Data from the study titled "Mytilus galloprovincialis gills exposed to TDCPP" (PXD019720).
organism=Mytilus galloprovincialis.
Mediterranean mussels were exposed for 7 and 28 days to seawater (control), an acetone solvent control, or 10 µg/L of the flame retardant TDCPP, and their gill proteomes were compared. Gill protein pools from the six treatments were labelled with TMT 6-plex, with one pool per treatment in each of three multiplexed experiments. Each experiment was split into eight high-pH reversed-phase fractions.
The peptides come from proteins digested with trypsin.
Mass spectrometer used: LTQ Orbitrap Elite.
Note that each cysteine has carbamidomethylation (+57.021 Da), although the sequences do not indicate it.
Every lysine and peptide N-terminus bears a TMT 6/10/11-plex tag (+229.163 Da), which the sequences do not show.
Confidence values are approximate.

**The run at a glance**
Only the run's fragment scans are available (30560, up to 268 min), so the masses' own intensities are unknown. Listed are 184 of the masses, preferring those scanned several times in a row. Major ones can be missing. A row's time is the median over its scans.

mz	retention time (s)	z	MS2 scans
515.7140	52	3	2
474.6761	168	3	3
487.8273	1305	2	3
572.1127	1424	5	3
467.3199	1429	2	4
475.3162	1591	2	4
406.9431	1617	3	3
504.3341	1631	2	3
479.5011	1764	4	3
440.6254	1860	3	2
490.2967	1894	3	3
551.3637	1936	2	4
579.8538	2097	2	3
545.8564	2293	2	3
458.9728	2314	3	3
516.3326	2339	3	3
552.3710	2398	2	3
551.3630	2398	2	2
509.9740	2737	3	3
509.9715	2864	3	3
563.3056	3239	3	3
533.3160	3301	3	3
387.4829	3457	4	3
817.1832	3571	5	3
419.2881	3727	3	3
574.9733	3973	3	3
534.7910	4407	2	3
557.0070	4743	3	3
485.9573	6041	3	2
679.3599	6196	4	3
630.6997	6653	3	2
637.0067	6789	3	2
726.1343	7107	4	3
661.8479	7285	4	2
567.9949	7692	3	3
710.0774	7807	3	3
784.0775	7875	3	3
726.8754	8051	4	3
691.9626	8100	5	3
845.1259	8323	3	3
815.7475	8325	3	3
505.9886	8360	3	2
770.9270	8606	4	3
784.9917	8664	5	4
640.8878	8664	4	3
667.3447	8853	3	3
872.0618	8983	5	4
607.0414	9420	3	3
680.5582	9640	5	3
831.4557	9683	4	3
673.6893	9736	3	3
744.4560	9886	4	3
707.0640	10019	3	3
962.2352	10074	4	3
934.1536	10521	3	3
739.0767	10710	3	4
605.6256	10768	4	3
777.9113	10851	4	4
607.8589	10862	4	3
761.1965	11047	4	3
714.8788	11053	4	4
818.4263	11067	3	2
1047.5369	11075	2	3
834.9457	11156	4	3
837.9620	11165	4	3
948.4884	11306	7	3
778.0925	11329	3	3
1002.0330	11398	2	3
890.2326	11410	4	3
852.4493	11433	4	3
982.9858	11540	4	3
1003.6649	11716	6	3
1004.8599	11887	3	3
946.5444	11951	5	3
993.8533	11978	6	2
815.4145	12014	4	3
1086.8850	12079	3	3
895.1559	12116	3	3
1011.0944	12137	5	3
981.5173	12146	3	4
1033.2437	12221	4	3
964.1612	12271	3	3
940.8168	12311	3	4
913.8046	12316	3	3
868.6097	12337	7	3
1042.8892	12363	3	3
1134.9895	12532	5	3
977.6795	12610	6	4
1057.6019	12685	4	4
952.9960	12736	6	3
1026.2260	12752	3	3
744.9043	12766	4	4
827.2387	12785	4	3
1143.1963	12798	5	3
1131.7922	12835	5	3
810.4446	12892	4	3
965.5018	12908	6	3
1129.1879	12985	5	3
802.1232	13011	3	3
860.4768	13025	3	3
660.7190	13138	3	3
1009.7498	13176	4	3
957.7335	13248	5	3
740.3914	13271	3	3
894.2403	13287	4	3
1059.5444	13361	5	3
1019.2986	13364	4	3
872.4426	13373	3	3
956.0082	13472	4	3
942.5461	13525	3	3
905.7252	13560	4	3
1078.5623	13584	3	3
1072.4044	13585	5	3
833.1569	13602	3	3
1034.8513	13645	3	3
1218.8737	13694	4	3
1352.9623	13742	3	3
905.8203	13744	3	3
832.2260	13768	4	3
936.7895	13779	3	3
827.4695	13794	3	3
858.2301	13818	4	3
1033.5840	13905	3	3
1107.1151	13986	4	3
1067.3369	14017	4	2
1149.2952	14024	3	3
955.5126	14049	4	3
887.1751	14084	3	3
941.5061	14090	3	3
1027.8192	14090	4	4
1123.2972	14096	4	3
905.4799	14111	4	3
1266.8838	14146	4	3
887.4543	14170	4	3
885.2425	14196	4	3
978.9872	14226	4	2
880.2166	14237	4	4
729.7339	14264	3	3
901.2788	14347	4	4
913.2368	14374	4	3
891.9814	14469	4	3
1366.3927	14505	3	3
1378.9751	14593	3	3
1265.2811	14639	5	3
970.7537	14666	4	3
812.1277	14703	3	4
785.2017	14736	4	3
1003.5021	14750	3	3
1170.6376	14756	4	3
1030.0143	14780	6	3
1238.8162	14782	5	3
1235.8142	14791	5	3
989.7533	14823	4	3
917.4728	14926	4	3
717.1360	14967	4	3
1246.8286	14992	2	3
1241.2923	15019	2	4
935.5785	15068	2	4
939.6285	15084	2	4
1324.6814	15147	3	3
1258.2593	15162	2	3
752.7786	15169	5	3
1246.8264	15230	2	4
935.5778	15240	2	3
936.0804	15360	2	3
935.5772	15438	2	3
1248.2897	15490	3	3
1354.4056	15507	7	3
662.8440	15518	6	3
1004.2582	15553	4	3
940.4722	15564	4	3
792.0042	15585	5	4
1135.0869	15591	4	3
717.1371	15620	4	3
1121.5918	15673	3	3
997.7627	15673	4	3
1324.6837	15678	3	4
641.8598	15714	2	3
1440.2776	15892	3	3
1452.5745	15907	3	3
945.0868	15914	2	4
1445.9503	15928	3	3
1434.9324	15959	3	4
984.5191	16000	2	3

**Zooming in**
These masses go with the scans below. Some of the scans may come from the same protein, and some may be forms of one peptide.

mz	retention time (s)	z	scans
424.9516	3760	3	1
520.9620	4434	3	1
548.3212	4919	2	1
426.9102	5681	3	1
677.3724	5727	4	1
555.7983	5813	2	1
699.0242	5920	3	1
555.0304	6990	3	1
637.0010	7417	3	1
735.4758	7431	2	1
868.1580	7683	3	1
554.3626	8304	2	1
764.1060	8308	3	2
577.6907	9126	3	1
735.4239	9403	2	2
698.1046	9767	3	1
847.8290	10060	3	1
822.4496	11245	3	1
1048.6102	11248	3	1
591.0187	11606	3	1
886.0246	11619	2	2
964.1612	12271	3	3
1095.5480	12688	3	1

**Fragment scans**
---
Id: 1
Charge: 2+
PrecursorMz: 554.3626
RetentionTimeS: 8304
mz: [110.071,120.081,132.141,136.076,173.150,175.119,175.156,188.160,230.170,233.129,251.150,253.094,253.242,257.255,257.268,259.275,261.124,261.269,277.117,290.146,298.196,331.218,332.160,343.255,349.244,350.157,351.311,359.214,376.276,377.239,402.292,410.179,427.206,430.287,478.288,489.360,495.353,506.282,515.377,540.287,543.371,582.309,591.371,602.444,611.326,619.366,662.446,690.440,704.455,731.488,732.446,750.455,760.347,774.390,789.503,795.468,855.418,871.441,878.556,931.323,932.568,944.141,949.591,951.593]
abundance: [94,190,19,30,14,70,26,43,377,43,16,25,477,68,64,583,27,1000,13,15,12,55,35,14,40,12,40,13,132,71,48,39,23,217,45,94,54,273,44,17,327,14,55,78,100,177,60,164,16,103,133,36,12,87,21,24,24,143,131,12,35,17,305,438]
Putative peptide: no peptide assigned

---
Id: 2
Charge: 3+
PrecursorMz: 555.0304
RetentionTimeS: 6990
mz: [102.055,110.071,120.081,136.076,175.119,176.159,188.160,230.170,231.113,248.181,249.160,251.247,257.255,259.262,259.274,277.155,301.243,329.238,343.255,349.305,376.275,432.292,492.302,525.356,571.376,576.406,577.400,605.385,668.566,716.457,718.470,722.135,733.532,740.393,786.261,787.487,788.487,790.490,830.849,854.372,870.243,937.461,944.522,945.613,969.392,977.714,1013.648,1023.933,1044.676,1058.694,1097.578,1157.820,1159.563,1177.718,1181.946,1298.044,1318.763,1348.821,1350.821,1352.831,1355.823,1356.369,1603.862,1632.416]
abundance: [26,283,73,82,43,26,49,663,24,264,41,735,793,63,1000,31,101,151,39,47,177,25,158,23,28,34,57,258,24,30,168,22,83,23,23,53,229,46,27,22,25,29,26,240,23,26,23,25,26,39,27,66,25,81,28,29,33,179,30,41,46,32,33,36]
Putative peptide: VYLLPDKK
How sure: 99%
Protein: Synaptotagmin-1 (MGAL_10B034808, A0A8B6EYT5)
Peak identities: {"y1": 376.275, "y2": 733.532, "y4": 945.613, "y5": 1058.694, "b1": 329.238, "b2": 492.302, "b3": 605.385, "b4": 718.470, "a1": 301.243, "Imm-Y": 136.076, "intact tag": 230.170}

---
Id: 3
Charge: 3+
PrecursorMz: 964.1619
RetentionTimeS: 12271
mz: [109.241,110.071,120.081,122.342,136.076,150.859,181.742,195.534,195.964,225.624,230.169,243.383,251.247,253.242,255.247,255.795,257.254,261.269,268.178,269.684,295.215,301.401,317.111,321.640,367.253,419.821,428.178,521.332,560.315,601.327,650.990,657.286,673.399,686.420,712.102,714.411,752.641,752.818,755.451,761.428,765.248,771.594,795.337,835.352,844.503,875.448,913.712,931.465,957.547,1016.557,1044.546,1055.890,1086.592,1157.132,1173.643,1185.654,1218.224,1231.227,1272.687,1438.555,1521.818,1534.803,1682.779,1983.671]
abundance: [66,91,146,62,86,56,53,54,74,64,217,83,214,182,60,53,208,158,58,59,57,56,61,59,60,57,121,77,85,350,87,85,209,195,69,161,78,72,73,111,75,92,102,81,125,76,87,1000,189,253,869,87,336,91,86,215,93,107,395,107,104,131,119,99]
Putative peptide: AWNICGLPTDNFSVENGIILSNAR
How sure: 90%
Protein: Dynein heavy chain, axonemal (MGAL_10B002920, A0A8B6BVQ6)
Peak identities: {"y5": 560.315, "y6": 673.399, "y9": 957.547, "y10": 1086.592, "y11": 1185.654, "y12": 1272.687, "y16(2+)": 875.448, "b3": 601.327, "b4": 714.411, "b6": 931.465, "b7": 1044.546, "a4": 686.420, "a7": 1016.557, "int. PTDN": 428.178, "Imm-F": 120.081, "intact tag": 230.169}

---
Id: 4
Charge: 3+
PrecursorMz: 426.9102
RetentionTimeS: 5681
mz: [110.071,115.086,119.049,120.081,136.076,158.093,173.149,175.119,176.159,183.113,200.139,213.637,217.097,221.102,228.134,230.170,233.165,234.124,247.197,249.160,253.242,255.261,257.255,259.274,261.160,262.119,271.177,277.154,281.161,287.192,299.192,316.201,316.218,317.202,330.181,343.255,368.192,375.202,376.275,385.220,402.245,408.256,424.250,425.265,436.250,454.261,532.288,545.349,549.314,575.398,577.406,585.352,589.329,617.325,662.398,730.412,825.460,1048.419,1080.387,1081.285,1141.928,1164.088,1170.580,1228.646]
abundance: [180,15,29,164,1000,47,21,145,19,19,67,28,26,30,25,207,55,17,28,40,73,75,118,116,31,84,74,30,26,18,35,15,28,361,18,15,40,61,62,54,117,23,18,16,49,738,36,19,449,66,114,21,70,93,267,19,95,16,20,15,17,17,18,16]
Putative peptide: SHYLFNLR
How sure: 99%
Protein: Dynein heavy chain, axonemal (MGAL_10B002920, A0A8B6BVQ6)
Peak identities: {"y1": 175.119, "y3": 402.245, "y4": 549.314, "y5": 662.398, "y6": 825.460, "b1": 317.202, "b2": 454.261, "b3": 617.325, "b4": 730.412, "y1-NH3": 158.093, "y2-NH3": 271.177, "y3-NH3": 385.220, "y4-NH3": 532.288, "b2-H2O": 436.250, "a3": 589.329, "int. NL-CO": 200.139, "int. NL": 228.134, "int. LF-CO": 233.165, "int. FN-CO": 234.124, "int. YL-CO": 249.160, "int. LF": 261.160, "int. FN": 262.119, "int. YL": 277.154, "int. LFN": 375.202, "Imm-H": 110.071, "Imm-F": 120.081, "Imm-Y": 136.076, "intact tag": 230.170}

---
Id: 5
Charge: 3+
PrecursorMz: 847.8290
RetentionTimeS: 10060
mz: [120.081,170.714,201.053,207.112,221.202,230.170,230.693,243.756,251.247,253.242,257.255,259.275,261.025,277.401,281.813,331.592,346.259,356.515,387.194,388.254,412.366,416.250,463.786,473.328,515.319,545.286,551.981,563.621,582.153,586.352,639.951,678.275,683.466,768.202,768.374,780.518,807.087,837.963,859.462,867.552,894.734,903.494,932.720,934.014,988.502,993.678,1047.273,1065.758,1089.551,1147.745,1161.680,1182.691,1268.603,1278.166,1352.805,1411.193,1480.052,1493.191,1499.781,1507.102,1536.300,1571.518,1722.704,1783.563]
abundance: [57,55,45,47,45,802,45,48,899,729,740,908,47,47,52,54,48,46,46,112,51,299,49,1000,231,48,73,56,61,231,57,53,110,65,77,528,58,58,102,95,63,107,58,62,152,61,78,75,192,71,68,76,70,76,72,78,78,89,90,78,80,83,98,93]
Putative peptide: WVAWSETIKDSPPIPK
How sure: 99%
Protein: Dynein heavy chain, axonemal (MGAL_10B002920, A0A8B6BVQ6)
Peak identities: {"y2": 473.328, "y4": 683.466, "y5": 780.518, "y6": 867.552, "b1": 416.250, "b2": 515.319, "b3": 586.352, "b5": 859.462, "b6": 988.502, "b7": 1089.551, "b10(2+)": 837.963, "a1": 388.254, "intact tag": 230.170}

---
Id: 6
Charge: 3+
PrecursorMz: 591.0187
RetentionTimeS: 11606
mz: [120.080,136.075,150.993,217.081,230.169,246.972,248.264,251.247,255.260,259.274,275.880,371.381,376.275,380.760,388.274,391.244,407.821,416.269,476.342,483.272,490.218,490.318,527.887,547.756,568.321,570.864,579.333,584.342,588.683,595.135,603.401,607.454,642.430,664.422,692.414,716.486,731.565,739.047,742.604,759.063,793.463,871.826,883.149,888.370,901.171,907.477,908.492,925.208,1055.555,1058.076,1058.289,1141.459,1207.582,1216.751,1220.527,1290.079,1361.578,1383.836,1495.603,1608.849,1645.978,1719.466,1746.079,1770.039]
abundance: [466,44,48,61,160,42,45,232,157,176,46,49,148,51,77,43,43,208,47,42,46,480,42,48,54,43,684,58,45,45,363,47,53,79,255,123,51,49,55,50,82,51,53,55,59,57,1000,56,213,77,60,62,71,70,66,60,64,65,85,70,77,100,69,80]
Putative peptide: SVYITDFLLNK
How sure: 99%
Protein: Dynein heavy chain, axonemal (MGAL_10B002920, A0A8B6BVQ6)
Peak identities: {"y1": 376.275, "y2": 490.318, "y3": 603.401, "y4": 716.486, "b2": 416.269, "b3": 579.333, "b4": 692.414, "b5": 793.463, "b6": 908.492, "b7": 1055.555, "a2": 388.274, "a4": 664.422, "int. TD": 217.081, "Imm-F": 120.080, "Imm-Y": 136.075, "intact tag": 230.169}

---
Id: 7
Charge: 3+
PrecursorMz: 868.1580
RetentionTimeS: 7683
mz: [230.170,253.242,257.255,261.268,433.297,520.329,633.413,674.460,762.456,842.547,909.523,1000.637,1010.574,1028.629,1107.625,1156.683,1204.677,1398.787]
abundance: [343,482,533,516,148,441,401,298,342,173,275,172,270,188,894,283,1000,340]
Putative peptide: SKPAWQQNPPTFELSGK
How sure: 99%
Protein: Dynein heavy chain, axonemal (MGAL_10B002920, A0A8B6BVQ6)
Peak identities: {"y2": 433.297, "y3": 520.329, "y4": 633.413, "y5": 762.456, "y6": 909.523, "y7": 1010.574, "y8": 1107.625, "y9": 1204.677, "b2": 674.460, "b4": 842.547, "b5": 1028.629, "b6": 1156.683, "b8": 1398.787, "a5": 1000.637, "intact tag": 230.170}

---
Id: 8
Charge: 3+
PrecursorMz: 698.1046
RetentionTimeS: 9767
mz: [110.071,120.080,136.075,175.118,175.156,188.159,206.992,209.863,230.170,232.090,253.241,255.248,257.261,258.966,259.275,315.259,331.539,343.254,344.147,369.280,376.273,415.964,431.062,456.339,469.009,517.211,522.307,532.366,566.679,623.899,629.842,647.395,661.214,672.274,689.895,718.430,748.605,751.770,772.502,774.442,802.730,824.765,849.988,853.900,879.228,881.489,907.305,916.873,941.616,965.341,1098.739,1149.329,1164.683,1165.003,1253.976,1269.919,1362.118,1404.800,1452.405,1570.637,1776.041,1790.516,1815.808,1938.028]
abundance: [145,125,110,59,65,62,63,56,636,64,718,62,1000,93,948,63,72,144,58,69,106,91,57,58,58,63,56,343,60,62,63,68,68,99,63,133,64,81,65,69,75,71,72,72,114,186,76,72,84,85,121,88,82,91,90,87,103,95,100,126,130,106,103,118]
Putative peptide: IIKDLGLYADGKV
How sure: 99%
Protein: Glycolipid transfer protein domain-containing protein (MGAL_10B048672, A0A8B6DVV7)
Peak identities: {"y3": 532.366, "y4": 647.395, "y5": 718.430, "y6": 881.489, "y9": 1164.683, "b1": 343.254, "b2": 456.339, "b6": 1098.739, "a1": 315.259, "Imm-Y": 136.075, "intact tag": 230.170}

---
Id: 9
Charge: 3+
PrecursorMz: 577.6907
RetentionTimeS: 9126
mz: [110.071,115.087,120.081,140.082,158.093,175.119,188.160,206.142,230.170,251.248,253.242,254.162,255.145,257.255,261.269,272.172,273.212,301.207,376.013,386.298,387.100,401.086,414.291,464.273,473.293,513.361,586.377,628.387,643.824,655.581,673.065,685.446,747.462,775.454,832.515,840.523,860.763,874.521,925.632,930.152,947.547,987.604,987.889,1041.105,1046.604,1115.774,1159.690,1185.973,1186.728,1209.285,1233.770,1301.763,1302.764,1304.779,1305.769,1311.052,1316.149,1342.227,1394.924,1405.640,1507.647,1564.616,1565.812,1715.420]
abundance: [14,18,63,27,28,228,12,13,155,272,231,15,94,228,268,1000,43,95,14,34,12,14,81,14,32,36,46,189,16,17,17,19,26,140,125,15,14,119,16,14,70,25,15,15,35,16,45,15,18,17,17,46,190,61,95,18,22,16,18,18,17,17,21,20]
Putative peptide: AIVDFVLKDPR
How sure: 99%
Protein: Dynein heavy chain, axonemal (MGAL_10B002920, A0A8B6BVQ6)
Peak identities: {"y1": 175.119, "y2": 272.172, "b1": 301.207, "b2": 414.291, "b3": 513.361, "b4": 628.387, "b5": 775.454, "b6": 874.521, "b7": 987.604, "y1-NH3": 158.093, "y2-H2O": 254.162, "y2-NH3": 255.145, "a1": 273.212, "a2": 386.298, "a5": 747.462, "int. KD": 473.293, "int. LKD": 586.377, "int. VLKD": 685.446, "Imm-F": 120.081, "intact tag": 230.170}

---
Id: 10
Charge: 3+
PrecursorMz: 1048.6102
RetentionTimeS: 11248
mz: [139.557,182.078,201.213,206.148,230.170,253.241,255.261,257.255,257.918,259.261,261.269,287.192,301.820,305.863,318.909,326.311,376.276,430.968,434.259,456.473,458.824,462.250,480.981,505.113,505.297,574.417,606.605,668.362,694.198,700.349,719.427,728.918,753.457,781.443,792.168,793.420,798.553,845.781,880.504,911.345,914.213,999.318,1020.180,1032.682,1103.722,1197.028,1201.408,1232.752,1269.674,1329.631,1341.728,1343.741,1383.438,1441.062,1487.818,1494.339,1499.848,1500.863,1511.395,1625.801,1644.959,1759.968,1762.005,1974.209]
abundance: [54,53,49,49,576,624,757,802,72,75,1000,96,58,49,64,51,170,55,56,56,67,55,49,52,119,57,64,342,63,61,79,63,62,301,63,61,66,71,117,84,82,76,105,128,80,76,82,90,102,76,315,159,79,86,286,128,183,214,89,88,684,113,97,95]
Putative peptide: GFAYIVFKDPSEVEAALKDK
How sure: 99%
Protein: Nucleolin (MGAL_10B047439, A0A8B6EPX2)
Peak identities: {"y1": 376.276, "y5": 1032.682, "y6": 1103.722, "y7": 1232.752, "y11": 1644.959, "y12": 1759.968, "b1": 287.192, "b2": 434.259, "b3": 505.297, "b4": 668.362, "b5": 781.443, "b6": 880.504, "b9": 1499.848, "int. VFKD": 719.427, "intact tag": 230.170, "b9 13C": 1500.863}

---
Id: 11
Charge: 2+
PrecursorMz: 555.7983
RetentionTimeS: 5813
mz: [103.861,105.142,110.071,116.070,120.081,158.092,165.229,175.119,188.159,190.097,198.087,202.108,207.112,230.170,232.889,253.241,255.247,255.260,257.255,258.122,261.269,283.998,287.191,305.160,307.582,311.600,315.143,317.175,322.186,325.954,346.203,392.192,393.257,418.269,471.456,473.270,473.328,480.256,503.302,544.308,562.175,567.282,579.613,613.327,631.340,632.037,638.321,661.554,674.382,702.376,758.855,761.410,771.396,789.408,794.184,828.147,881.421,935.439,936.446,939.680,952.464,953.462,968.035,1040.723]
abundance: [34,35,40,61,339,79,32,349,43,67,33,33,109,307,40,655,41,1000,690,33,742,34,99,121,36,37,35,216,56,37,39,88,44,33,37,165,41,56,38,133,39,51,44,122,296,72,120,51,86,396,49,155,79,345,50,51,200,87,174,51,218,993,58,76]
Putative peptide: GWASASFR
How sure: 99%
Protein: Uncharacterized protein (MGAL_10B072223, A0A8B6DIT9)
Peak identities: {"y1": 175.119, "y2": 322.186, "y4": 480.256, "y5": 567.282, "y6": 638.321, "b1": 287.191, "b2": 473.270, "b3": 544.308, "b4": 631.340, "b5": 702.376, "b6": 789.408, "y1-NH3": 158.092, "y2-NH3": 305.160, "y3-NH3": 392.192, "b4-H2O": 613.327, "b6-H2O": 771.396, "a5": 674.382, "a6": 761.410, "Imm-F": 120.081, "intact tag": 230.170}

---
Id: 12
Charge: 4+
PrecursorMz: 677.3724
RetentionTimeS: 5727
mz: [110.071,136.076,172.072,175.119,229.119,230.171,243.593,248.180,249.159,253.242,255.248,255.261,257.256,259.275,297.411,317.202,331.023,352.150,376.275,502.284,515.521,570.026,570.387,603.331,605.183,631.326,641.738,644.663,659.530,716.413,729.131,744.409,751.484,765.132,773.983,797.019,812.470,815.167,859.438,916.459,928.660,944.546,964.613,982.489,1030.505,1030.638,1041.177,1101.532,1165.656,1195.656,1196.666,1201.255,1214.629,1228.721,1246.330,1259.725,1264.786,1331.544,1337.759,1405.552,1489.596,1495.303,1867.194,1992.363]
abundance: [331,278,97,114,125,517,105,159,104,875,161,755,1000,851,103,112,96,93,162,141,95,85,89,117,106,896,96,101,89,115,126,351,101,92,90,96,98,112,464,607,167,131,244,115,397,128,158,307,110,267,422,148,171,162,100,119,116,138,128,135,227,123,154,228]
Putative peptide: QGSELDGNALYLDHSGSKK
How sure: 99%
Protein: Nucleolin (MGAL_10B047439, A0A8B6EPX2)
Peak identities: {"y1": 376.275, "y5": 964.613, "b3": 502.284, "b4": 631.326, "b5": 744.409, "b6": 859.438, "b7": 916.459, "b8": 1030.505, "b9": 1101.532, "b10": 1214.629, "a4": 603.331, "a5": 716.413, "Imm-H": 110.071, "Imm-Y": 136.076, "intact tag": 230.171}

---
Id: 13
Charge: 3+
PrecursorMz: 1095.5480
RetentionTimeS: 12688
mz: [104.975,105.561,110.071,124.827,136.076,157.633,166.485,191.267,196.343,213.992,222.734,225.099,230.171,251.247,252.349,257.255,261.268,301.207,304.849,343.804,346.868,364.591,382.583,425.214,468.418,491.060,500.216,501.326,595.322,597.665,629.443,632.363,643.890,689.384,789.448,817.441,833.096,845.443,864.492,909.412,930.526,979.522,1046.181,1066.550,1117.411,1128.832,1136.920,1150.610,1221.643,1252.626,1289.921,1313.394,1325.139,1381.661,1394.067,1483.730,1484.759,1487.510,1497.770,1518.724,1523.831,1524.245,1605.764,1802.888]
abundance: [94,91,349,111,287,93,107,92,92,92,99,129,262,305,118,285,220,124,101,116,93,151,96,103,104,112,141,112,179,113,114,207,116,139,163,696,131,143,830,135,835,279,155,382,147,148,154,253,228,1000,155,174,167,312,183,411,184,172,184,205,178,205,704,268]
Putative peptide: AISMGQLYGAFDPVSHEWSDGVLAVSYR
How sure: 99%
Protein: Dynein heavy chain, axonemal (MGAL_10B002920, A0A8B6BVQ6)
Peak identities: {"y3": 425.214, "y5": 595.322, "y8": 864.492, "y9": 979.522, "y10": 1066.550, "y11": 1252.626, "y12": 1381.661, "y13": 1518.724, "y14": 1605.764, "b1": 301.207, "b3": 501.326, "b4": 632.363, "b5": 689.384, "b6": 817.441, "b7": 930.526, "b9": 1150.610, "b10": 1221.643, "b12": 1483.730, "a6": 789.448, "int. SH": 225.099, "Imm-H": 110.071, "Imm-Y": 136.076, "intact tag": 230.171}

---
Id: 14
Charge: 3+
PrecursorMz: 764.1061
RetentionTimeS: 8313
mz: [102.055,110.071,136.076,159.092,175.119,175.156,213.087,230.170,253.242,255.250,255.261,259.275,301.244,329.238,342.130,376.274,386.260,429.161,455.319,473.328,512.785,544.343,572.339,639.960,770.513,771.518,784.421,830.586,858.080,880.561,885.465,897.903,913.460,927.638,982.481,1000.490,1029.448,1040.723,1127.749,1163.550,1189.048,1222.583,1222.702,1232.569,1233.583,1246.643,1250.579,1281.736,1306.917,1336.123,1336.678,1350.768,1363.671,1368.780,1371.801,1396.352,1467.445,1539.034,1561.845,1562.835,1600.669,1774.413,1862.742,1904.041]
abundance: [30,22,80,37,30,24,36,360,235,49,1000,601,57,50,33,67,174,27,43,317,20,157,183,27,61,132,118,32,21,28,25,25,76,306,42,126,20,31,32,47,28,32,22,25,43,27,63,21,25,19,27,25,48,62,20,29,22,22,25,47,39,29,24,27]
Putative peptide: VGWPDESYSLPKPK
How sure: 99%
Protein: Nacre apextrin-like protein 1 (A0A0K0PV08)
Peak identities: {"y1": 376.274, "y2": 473.328, "y3": 830.586, "y4": 927.638, "y5": 1040.723, "y6": 1127.749, "b1": 329.238, "b2": 386.260, "b3": 572.339, "b5": 784.421, "b6": 913.460, "b7": 1000.490, "b8": 1163.550, "b9": 1250.579, "b10": 1363.671, "y2-H2O": 455.319, "b7-H2O": 982.481, "b9-H2O": 1232.569, "a1": 301.244, "a3": 544.343, "a6": 885.465, "int. PDE": 342.130, "int. PDES": 429.161, "Imm-E": 102.055, "Imm-Y": 136.076, "Imm-W": 159.092, "intact tag": 230.170}

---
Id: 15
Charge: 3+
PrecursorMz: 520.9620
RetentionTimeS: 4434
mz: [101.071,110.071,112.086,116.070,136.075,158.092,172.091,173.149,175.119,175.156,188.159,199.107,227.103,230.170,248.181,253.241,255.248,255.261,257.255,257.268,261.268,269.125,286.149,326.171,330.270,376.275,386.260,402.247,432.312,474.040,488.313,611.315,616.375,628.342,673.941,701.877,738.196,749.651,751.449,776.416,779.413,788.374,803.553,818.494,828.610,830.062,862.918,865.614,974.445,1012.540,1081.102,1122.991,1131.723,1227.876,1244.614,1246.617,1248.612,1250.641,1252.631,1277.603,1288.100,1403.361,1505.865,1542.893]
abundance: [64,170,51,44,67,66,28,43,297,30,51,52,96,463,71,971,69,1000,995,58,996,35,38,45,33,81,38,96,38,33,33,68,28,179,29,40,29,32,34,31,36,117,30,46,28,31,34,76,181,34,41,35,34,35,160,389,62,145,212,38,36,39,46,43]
Putative peptide: KWCPEVQR
How sure: 90%
Protein: Dynein heavy chain, axonemal (MGAL_10B002920, A0A8B6BVQ6)
Peak identities: {"y1": 175.119, "y3": 402.247, "y5": 628.342, "y6": 788.374, "y7": 974.445, "y1-NH3": 158.092, "y2-NH3": 286.149, "y5-NH3": 611.315, "Imm-Q": 101.071, "Imm-R-NH3": 112.086, "intact tag": 230.170}

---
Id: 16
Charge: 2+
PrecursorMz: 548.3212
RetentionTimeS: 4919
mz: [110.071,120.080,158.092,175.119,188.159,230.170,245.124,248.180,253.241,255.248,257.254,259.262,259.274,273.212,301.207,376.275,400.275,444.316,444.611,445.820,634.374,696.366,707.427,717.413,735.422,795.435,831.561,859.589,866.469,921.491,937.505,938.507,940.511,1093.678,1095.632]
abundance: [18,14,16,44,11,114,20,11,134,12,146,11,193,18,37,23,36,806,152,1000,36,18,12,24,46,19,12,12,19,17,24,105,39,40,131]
Putative peptide: AVFSTVSR
How sure: 90%
Protein: Glycolipid transfer protein domain-containing protein (MGAL_10B048672, A0A8B6DVV7)
Peak identities: {"y1": 175.119, "y6": 696.366, "y7": 795.435, "b1": 301.207, "b2": 400.275, "b4": 634.374, "b5": 735.422, "y1-NH3": 158.092, "y2-NH3": 245.124, "b5-H2O": 717.413, "a1": 273.212, "a5": 707.427, "precursor": 1095.632, "Imm-F": 120.080, "intact tag": 230.170}

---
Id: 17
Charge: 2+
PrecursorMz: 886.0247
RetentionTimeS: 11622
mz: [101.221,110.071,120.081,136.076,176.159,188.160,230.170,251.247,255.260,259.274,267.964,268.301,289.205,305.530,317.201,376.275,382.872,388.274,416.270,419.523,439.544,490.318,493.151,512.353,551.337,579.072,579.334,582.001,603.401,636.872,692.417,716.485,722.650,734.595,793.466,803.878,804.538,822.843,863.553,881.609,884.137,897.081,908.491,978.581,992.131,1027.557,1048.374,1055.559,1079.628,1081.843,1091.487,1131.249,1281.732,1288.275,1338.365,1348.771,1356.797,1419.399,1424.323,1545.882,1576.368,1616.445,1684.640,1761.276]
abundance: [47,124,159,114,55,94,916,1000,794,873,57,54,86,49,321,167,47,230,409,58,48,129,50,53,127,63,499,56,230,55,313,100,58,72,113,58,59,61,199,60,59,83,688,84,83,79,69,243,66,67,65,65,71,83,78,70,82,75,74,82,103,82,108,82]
The same neutral mass as scan 6, at another charge and at about the same time. The peaks in common include scan 6's b4, b5, b6, b7, y1, y2, y3 and y4.
Putative peptide: SVYITDFLLNK
How sure: 99%
Protein: Dynein heavy chain, axonemal (MGAL_10B002920, A0A8B6BVQ6)
Peak identities: {"y1": 376.275, "y2": 490.318, "y3": 603.401, "y4": 716.485, "y5": 863.553, "y6": 978.581, "y7": 1079.628, "b1": 317.201, "b2": 416.270, "b3": 579.334, "b4": 692.417, "b5": 793.466, "b6": 908.491, "b7": 1055.559, "b9": 1281.732, "a1": 289.205, "a2": 388.274, "a3": 551.337, "Imm-F": 120.081, "Imm-Y": 136.076, "intact tag": 230.170}

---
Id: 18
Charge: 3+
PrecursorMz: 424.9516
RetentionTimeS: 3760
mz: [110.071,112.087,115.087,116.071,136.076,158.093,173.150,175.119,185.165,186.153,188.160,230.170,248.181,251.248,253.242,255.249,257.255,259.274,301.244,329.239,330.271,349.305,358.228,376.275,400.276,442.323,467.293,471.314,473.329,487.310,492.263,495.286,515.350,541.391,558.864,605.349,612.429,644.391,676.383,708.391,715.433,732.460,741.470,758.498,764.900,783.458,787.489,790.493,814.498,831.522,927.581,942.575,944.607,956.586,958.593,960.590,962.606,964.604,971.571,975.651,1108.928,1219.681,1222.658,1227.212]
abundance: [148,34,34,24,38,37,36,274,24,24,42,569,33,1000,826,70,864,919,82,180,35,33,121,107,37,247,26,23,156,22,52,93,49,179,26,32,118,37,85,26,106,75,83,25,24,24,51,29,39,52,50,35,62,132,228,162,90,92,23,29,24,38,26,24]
Putative peptide: VIVAEKR
How sure: 99%
Protein: Dynein heavy chain, axonemal (MGAL_10B002920, A0A8B6BVQ6)
Peak identities: {"y1": 175.119, "y4": 732.460, "y5": 831.522, "y6": 944.607, "b1": 329.239, "b2": 442.323, "b3": 541.391, "b4": 612.429, "b5": 741.470, "y1-NH3": 158.093, "y2-NH3": 515.350, "y3-NH3": 644.391, "y4-NH3": 715.433, "y5-NH3": 814.498, "y6-NH3": 927.581, "a1": 301.244, "Imm-R-NH3": 112.087, "intact tag": 230.170}

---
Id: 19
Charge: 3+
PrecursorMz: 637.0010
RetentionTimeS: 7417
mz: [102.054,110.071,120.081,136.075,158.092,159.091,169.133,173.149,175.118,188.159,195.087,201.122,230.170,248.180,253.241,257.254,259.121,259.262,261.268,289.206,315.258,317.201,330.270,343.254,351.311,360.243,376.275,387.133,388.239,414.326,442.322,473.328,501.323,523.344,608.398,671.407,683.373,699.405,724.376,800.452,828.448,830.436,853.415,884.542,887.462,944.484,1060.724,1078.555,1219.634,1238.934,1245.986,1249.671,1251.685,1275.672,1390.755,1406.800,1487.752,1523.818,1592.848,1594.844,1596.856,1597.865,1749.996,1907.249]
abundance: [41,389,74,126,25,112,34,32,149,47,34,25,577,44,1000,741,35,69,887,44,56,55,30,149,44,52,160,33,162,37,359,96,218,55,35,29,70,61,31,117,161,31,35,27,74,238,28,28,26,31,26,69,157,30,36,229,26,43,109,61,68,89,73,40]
Putative peptide: LVPCEHGGFCFK
How sure: 99%
Protein: RING finger and SPRY domain-containing protein 1 (MGAL_10B076849, A0A8B6GD88)
Peak identities: {"y1": 376.275, "y2": 523.344, "y3": 683.373, "y4": 830.436, "y5": 887.462, "y6": 944.484, "b1": 343.254, "b2": 442.322, "b4": 699.405, "b5": 828.448, "a1": 315.258, "a2": 414.326, "a4": 671.407, "a5": 800.452, "int. PCE": 387.133, "Imm-E": 102.054, "Imm-H": 110.071, "Imm-F": 120.081, "intact tag": 230.170}

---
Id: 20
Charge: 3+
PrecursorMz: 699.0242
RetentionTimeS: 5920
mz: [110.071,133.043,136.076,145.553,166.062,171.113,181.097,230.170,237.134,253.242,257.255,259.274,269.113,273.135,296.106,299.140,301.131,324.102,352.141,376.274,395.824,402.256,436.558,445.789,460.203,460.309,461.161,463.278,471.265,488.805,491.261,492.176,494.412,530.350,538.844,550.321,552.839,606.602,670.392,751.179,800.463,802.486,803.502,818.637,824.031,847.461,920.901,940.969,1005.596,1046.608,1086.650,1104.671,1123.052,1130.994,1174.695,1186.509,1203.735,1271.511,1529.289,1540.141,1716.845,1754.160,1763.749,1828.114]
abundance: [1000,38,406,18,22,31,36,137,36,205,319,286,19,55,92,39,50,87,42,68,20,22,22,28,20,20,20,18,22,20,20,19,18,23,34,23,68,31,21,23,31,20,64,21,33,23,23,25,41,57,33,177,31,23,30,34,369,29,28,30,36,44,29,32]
Putative peptide: KTDTTVVHYCYYS
How sure: 90%
Protein: Nacre apextrin-like protein 1 (A0A0K0PV08)
Peak identities: {"y2": 269.113, "b3": 803.502, "b3(2+)": 402.256, "b5": 1005.596, "b6": 1104.671, "b6(2+)": 552.839, "b7": 1203.735, "b6-H2O": 1086.650, "int. VH": 237.134, "int. HY-CO": 273.135, "int. YC-CO": 296.106, "int. HY": 301.131, "int. YC": 324.102, "int. HYC": 461.161, "Imm-H": 110.071, "Imm-C(cam)": 133.043, "Imm-Y": 136.076, "intact tag": 230.170}

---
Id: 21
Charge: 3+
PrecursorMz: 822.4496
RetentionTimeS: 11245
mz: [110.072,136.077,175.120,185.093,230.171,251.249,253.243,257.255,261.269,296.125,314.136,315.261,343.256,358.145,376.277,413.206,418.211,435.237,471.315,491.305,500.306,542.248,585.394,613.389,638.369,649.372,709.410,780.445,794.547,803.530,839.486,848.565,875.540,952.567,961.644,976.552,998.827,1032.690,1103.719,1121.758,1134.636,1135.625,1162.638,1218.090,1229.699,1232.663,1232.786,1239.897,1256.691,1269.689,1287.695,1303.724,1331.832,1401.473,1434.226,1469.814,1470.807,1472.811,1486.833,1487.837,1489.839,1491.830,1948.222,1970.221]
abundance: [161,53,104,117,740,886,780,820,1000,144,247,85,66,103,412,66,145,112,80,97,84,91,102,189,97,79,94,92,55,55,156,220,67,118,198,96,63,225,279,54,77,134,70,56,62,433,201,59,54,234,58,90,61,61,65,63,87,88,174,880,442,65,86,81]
Putative peptide: MKEEWAPMELITIPYR
How sure: 90%
Protein: Dynein heavy chain, axonemal (MGAL_10B002920, A0A8B6BVQ6)
Peak identities: {"y1": 175.120, "y3": 435.237, "y5": 649.372, "y7": 875.540, "y9": 1135.625, "y11": 1303.724, "b4": 976.552, "b5": 1162.638, "y3-NH3": 418.211, "Imm-Y": 136.077, "intact tag": 230.171}

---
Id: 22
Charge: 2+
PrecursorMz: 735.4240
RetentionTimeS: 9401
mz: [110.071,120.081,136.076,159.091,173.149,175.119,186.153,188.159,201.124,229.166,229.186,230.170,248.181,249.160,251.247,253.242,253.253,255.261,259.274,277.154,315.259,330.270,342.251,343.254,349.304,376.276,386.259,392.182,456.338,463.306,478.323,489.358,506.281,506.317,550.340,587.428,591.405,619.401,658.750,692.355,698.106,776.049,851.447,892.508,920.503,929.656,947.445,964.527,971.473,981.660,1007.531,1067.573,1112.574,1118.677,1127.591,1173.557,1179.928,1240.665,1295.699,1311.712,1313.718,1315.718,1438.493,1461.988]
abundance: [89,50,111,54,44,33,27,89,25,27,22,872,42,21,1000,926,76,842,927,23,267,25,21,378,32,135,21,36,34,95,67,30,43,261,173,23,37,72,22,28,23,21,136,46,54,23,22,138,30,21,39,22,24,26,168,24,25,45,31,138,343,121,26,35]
Putative peptide: LYLDWSSK
How sure: 99%
Protein: Dynein heavy chain, axonemal (MGAL_10B002920, A0A8B6BVQ6)
Peak identities: {"y1": 376.276, "y2": 463.306, "y3": 550.340, "y5": 851.447, "y6": 964.527, "y7": 1127.591, "b1": 343.254, "b2": 506.317, "b3": 619.401, "b5": 920.503, "b6": 1007.531, "a1": 315.259, "a2": 478.323, "a3": 591.405, "a5": 892.508, "int. YLD": 392.182, "Imm-Y": 136.076, "Imm-W": 159.091, "intact tag": 230.170}

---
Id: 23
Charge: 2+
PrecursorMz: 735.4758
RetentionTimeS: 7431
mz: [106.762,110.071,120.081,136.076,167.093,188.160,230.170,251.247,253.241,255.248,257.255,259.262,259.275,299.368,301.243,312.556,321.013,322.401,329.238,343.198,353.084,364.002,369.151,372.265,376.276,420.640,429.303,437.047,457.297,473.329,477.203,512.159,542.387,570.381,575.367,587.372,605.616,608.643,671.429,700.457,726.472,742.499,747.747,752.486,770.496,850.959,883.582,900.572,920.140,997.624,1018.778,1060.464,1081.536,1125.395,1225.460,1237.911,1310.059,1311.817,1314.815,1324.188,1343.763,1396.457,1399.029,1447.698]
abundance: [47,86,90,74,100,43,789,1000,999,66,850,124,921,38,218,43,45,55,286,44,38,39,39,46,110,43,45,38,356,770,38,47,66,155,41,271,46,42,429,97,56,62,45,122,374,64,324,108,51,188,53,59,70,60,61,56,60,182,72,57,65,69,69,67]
Putative peptide: VQITVINPK
How sure: 99%
Protein: Dynein heavy chain, axonemal (MGAL_10B002920, A0A8B6BVQ6)
Peak identities: {"y1": 376.276, "y2": 473.329, "y3": 587.372, "y4": 700.457, "y6": 900.572, "b1": 329.238, "b2": 457.297, "b3": 570.381, "b4": 671.429, "b5": 770.496, "b6": 883.582, "b7": 997.624, "b5-H2O": 752.486, "a1": 301.243, "a2": 429.303, "a3": 542.387, "a5": 742.499, "precursor-H2O(2+)": 726.472, "int. QIT": 343.198, "intact tag": 230.170}

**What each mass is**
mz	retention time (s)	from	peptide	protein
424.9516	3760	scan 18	VIVAEKR	Dynein heavy chain, axonemal (A0A8B6BVQ6)
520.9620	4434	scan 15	KWCPEVQR	Dynein heavy chain, axonemal (A0A8B6BVQ6)
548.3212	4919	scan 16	AVFSTVSR	Glycolipid transfer protein domain-containing protein (A0A8B6DVV7)
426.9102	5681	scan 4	SHYLFNLR	Dynein heavy chain, axonemal (A0A8B6BVQ6)
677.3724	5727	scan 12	QGSELDGNALYLDHSGSKK	Nucleolin (A0A8B6EPX2)
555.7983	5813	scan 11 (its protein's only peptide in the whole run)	GWASASFR	Uncharacterized protein (A0A8B6DIT9) (rests on one peptide)
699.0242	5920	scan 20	KTDTTVVHYCYYS	Nacre apextrin-like protein 1 (A0A0K0PV08)
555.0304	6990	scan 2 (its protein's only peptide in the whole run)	VYLLPDKK	Synaptotagmin-1 (A0A8B6EYT5) (rests on one peptide)
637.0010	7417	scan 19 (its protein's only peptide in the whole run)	LVPCEHGGFCFK	RING finger and SPRY domain-containing protein 1 (A0A8B6GD88) (rests on one peptide)
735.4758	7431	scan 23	VQITVINPK	Dynein heavy chain, axonemal (A0A8B6BVQ6)
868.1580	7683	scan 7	SKPAWQQNPPTFELSGK	Dynein heavy chain, axonemal (A0A8B6BVQ6)
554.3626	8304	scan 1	unassigned	-
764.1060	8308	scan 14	VGWPDESYSLPKPK	Nacre apextrin-like protein 1 (A0A0K0PV08)
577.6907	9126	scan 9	AIVDFVLKDPR	Dynein heavy chain, axonemal (A0A8B6BVQ6)
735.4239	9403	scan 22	LYLDWSSK	Dynein heavy chain, axonemal (A0A8B6BVQ6)
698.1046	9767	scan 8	IIKDLGLYADGKV	Glycolipid transfer protein domain-containing protein (A0A8B6DVV7)
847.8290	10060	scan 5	WVAWSETIKDSPPIPK	Dynein heavy chain, axonemal (A0A8B6BVQ6)
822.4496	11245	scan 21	MKEEWAPMELITIPYR	Dynein heavy chain, axonemal (A0A8B6BVQ6)
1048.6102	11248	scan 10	GFAYIVFKDPSEVEAALKDK	Nucleolin (A0A8B6EPX2)
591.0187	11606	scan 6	SVYITDFLLNK	Dynein heavy chain, axonemal (A0A8B6BVQ6)
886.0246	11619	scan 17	SVYITDFLLNK	Dynein heavy chain, axonemal (A0A8B6BVQ6)
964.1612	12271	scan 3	AWNICGLPTDNFSVENGIILSNAR	Dynein heavy chain, axonemal (A0A8B6BVQ6)
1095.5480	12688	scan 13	AISMGQLYGAFDPVSHEWSDGVLAVSYR	Dynein heavy chain, axonemal (A0A8B6BVQ6)

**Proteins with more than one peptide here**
- Scans 3, 4, 5, 6, 7, 9, 13, 15, 17, 18, 21, 22 and 23: 12 peptides of Dynein heavy chain, axonemal (MGAL_10B002920, A0A8B6BVQ6). These scans cover residues 36-52, 212-222, 320-327, 437-444, 661-667, 899-914, 1631-1667, 1917-1932, 1974-1984, 2164-2171 and 2953-2976 of its 3340 residues.
- Scans 8 and 16: 2 peptides of Glycolipid transfer protein domain-containing protein (MGAL_10B048672, A0A8B6DVV7). These scans cover residues 143-150 and 194-206 of its 206 residues.
- Scans 10 and 12: 2 peptides of Nucleolin (MGAL_10B047439, A0A8B6EPX2). These scans cover residues 364-402 of its 569 residues.
- Scans 14 and 20: 2 peptides of Nacre apextrin-like protein 1 (A0A0K0PV08). These scans cover residues 17-30 and 204-216 of its 216 residues.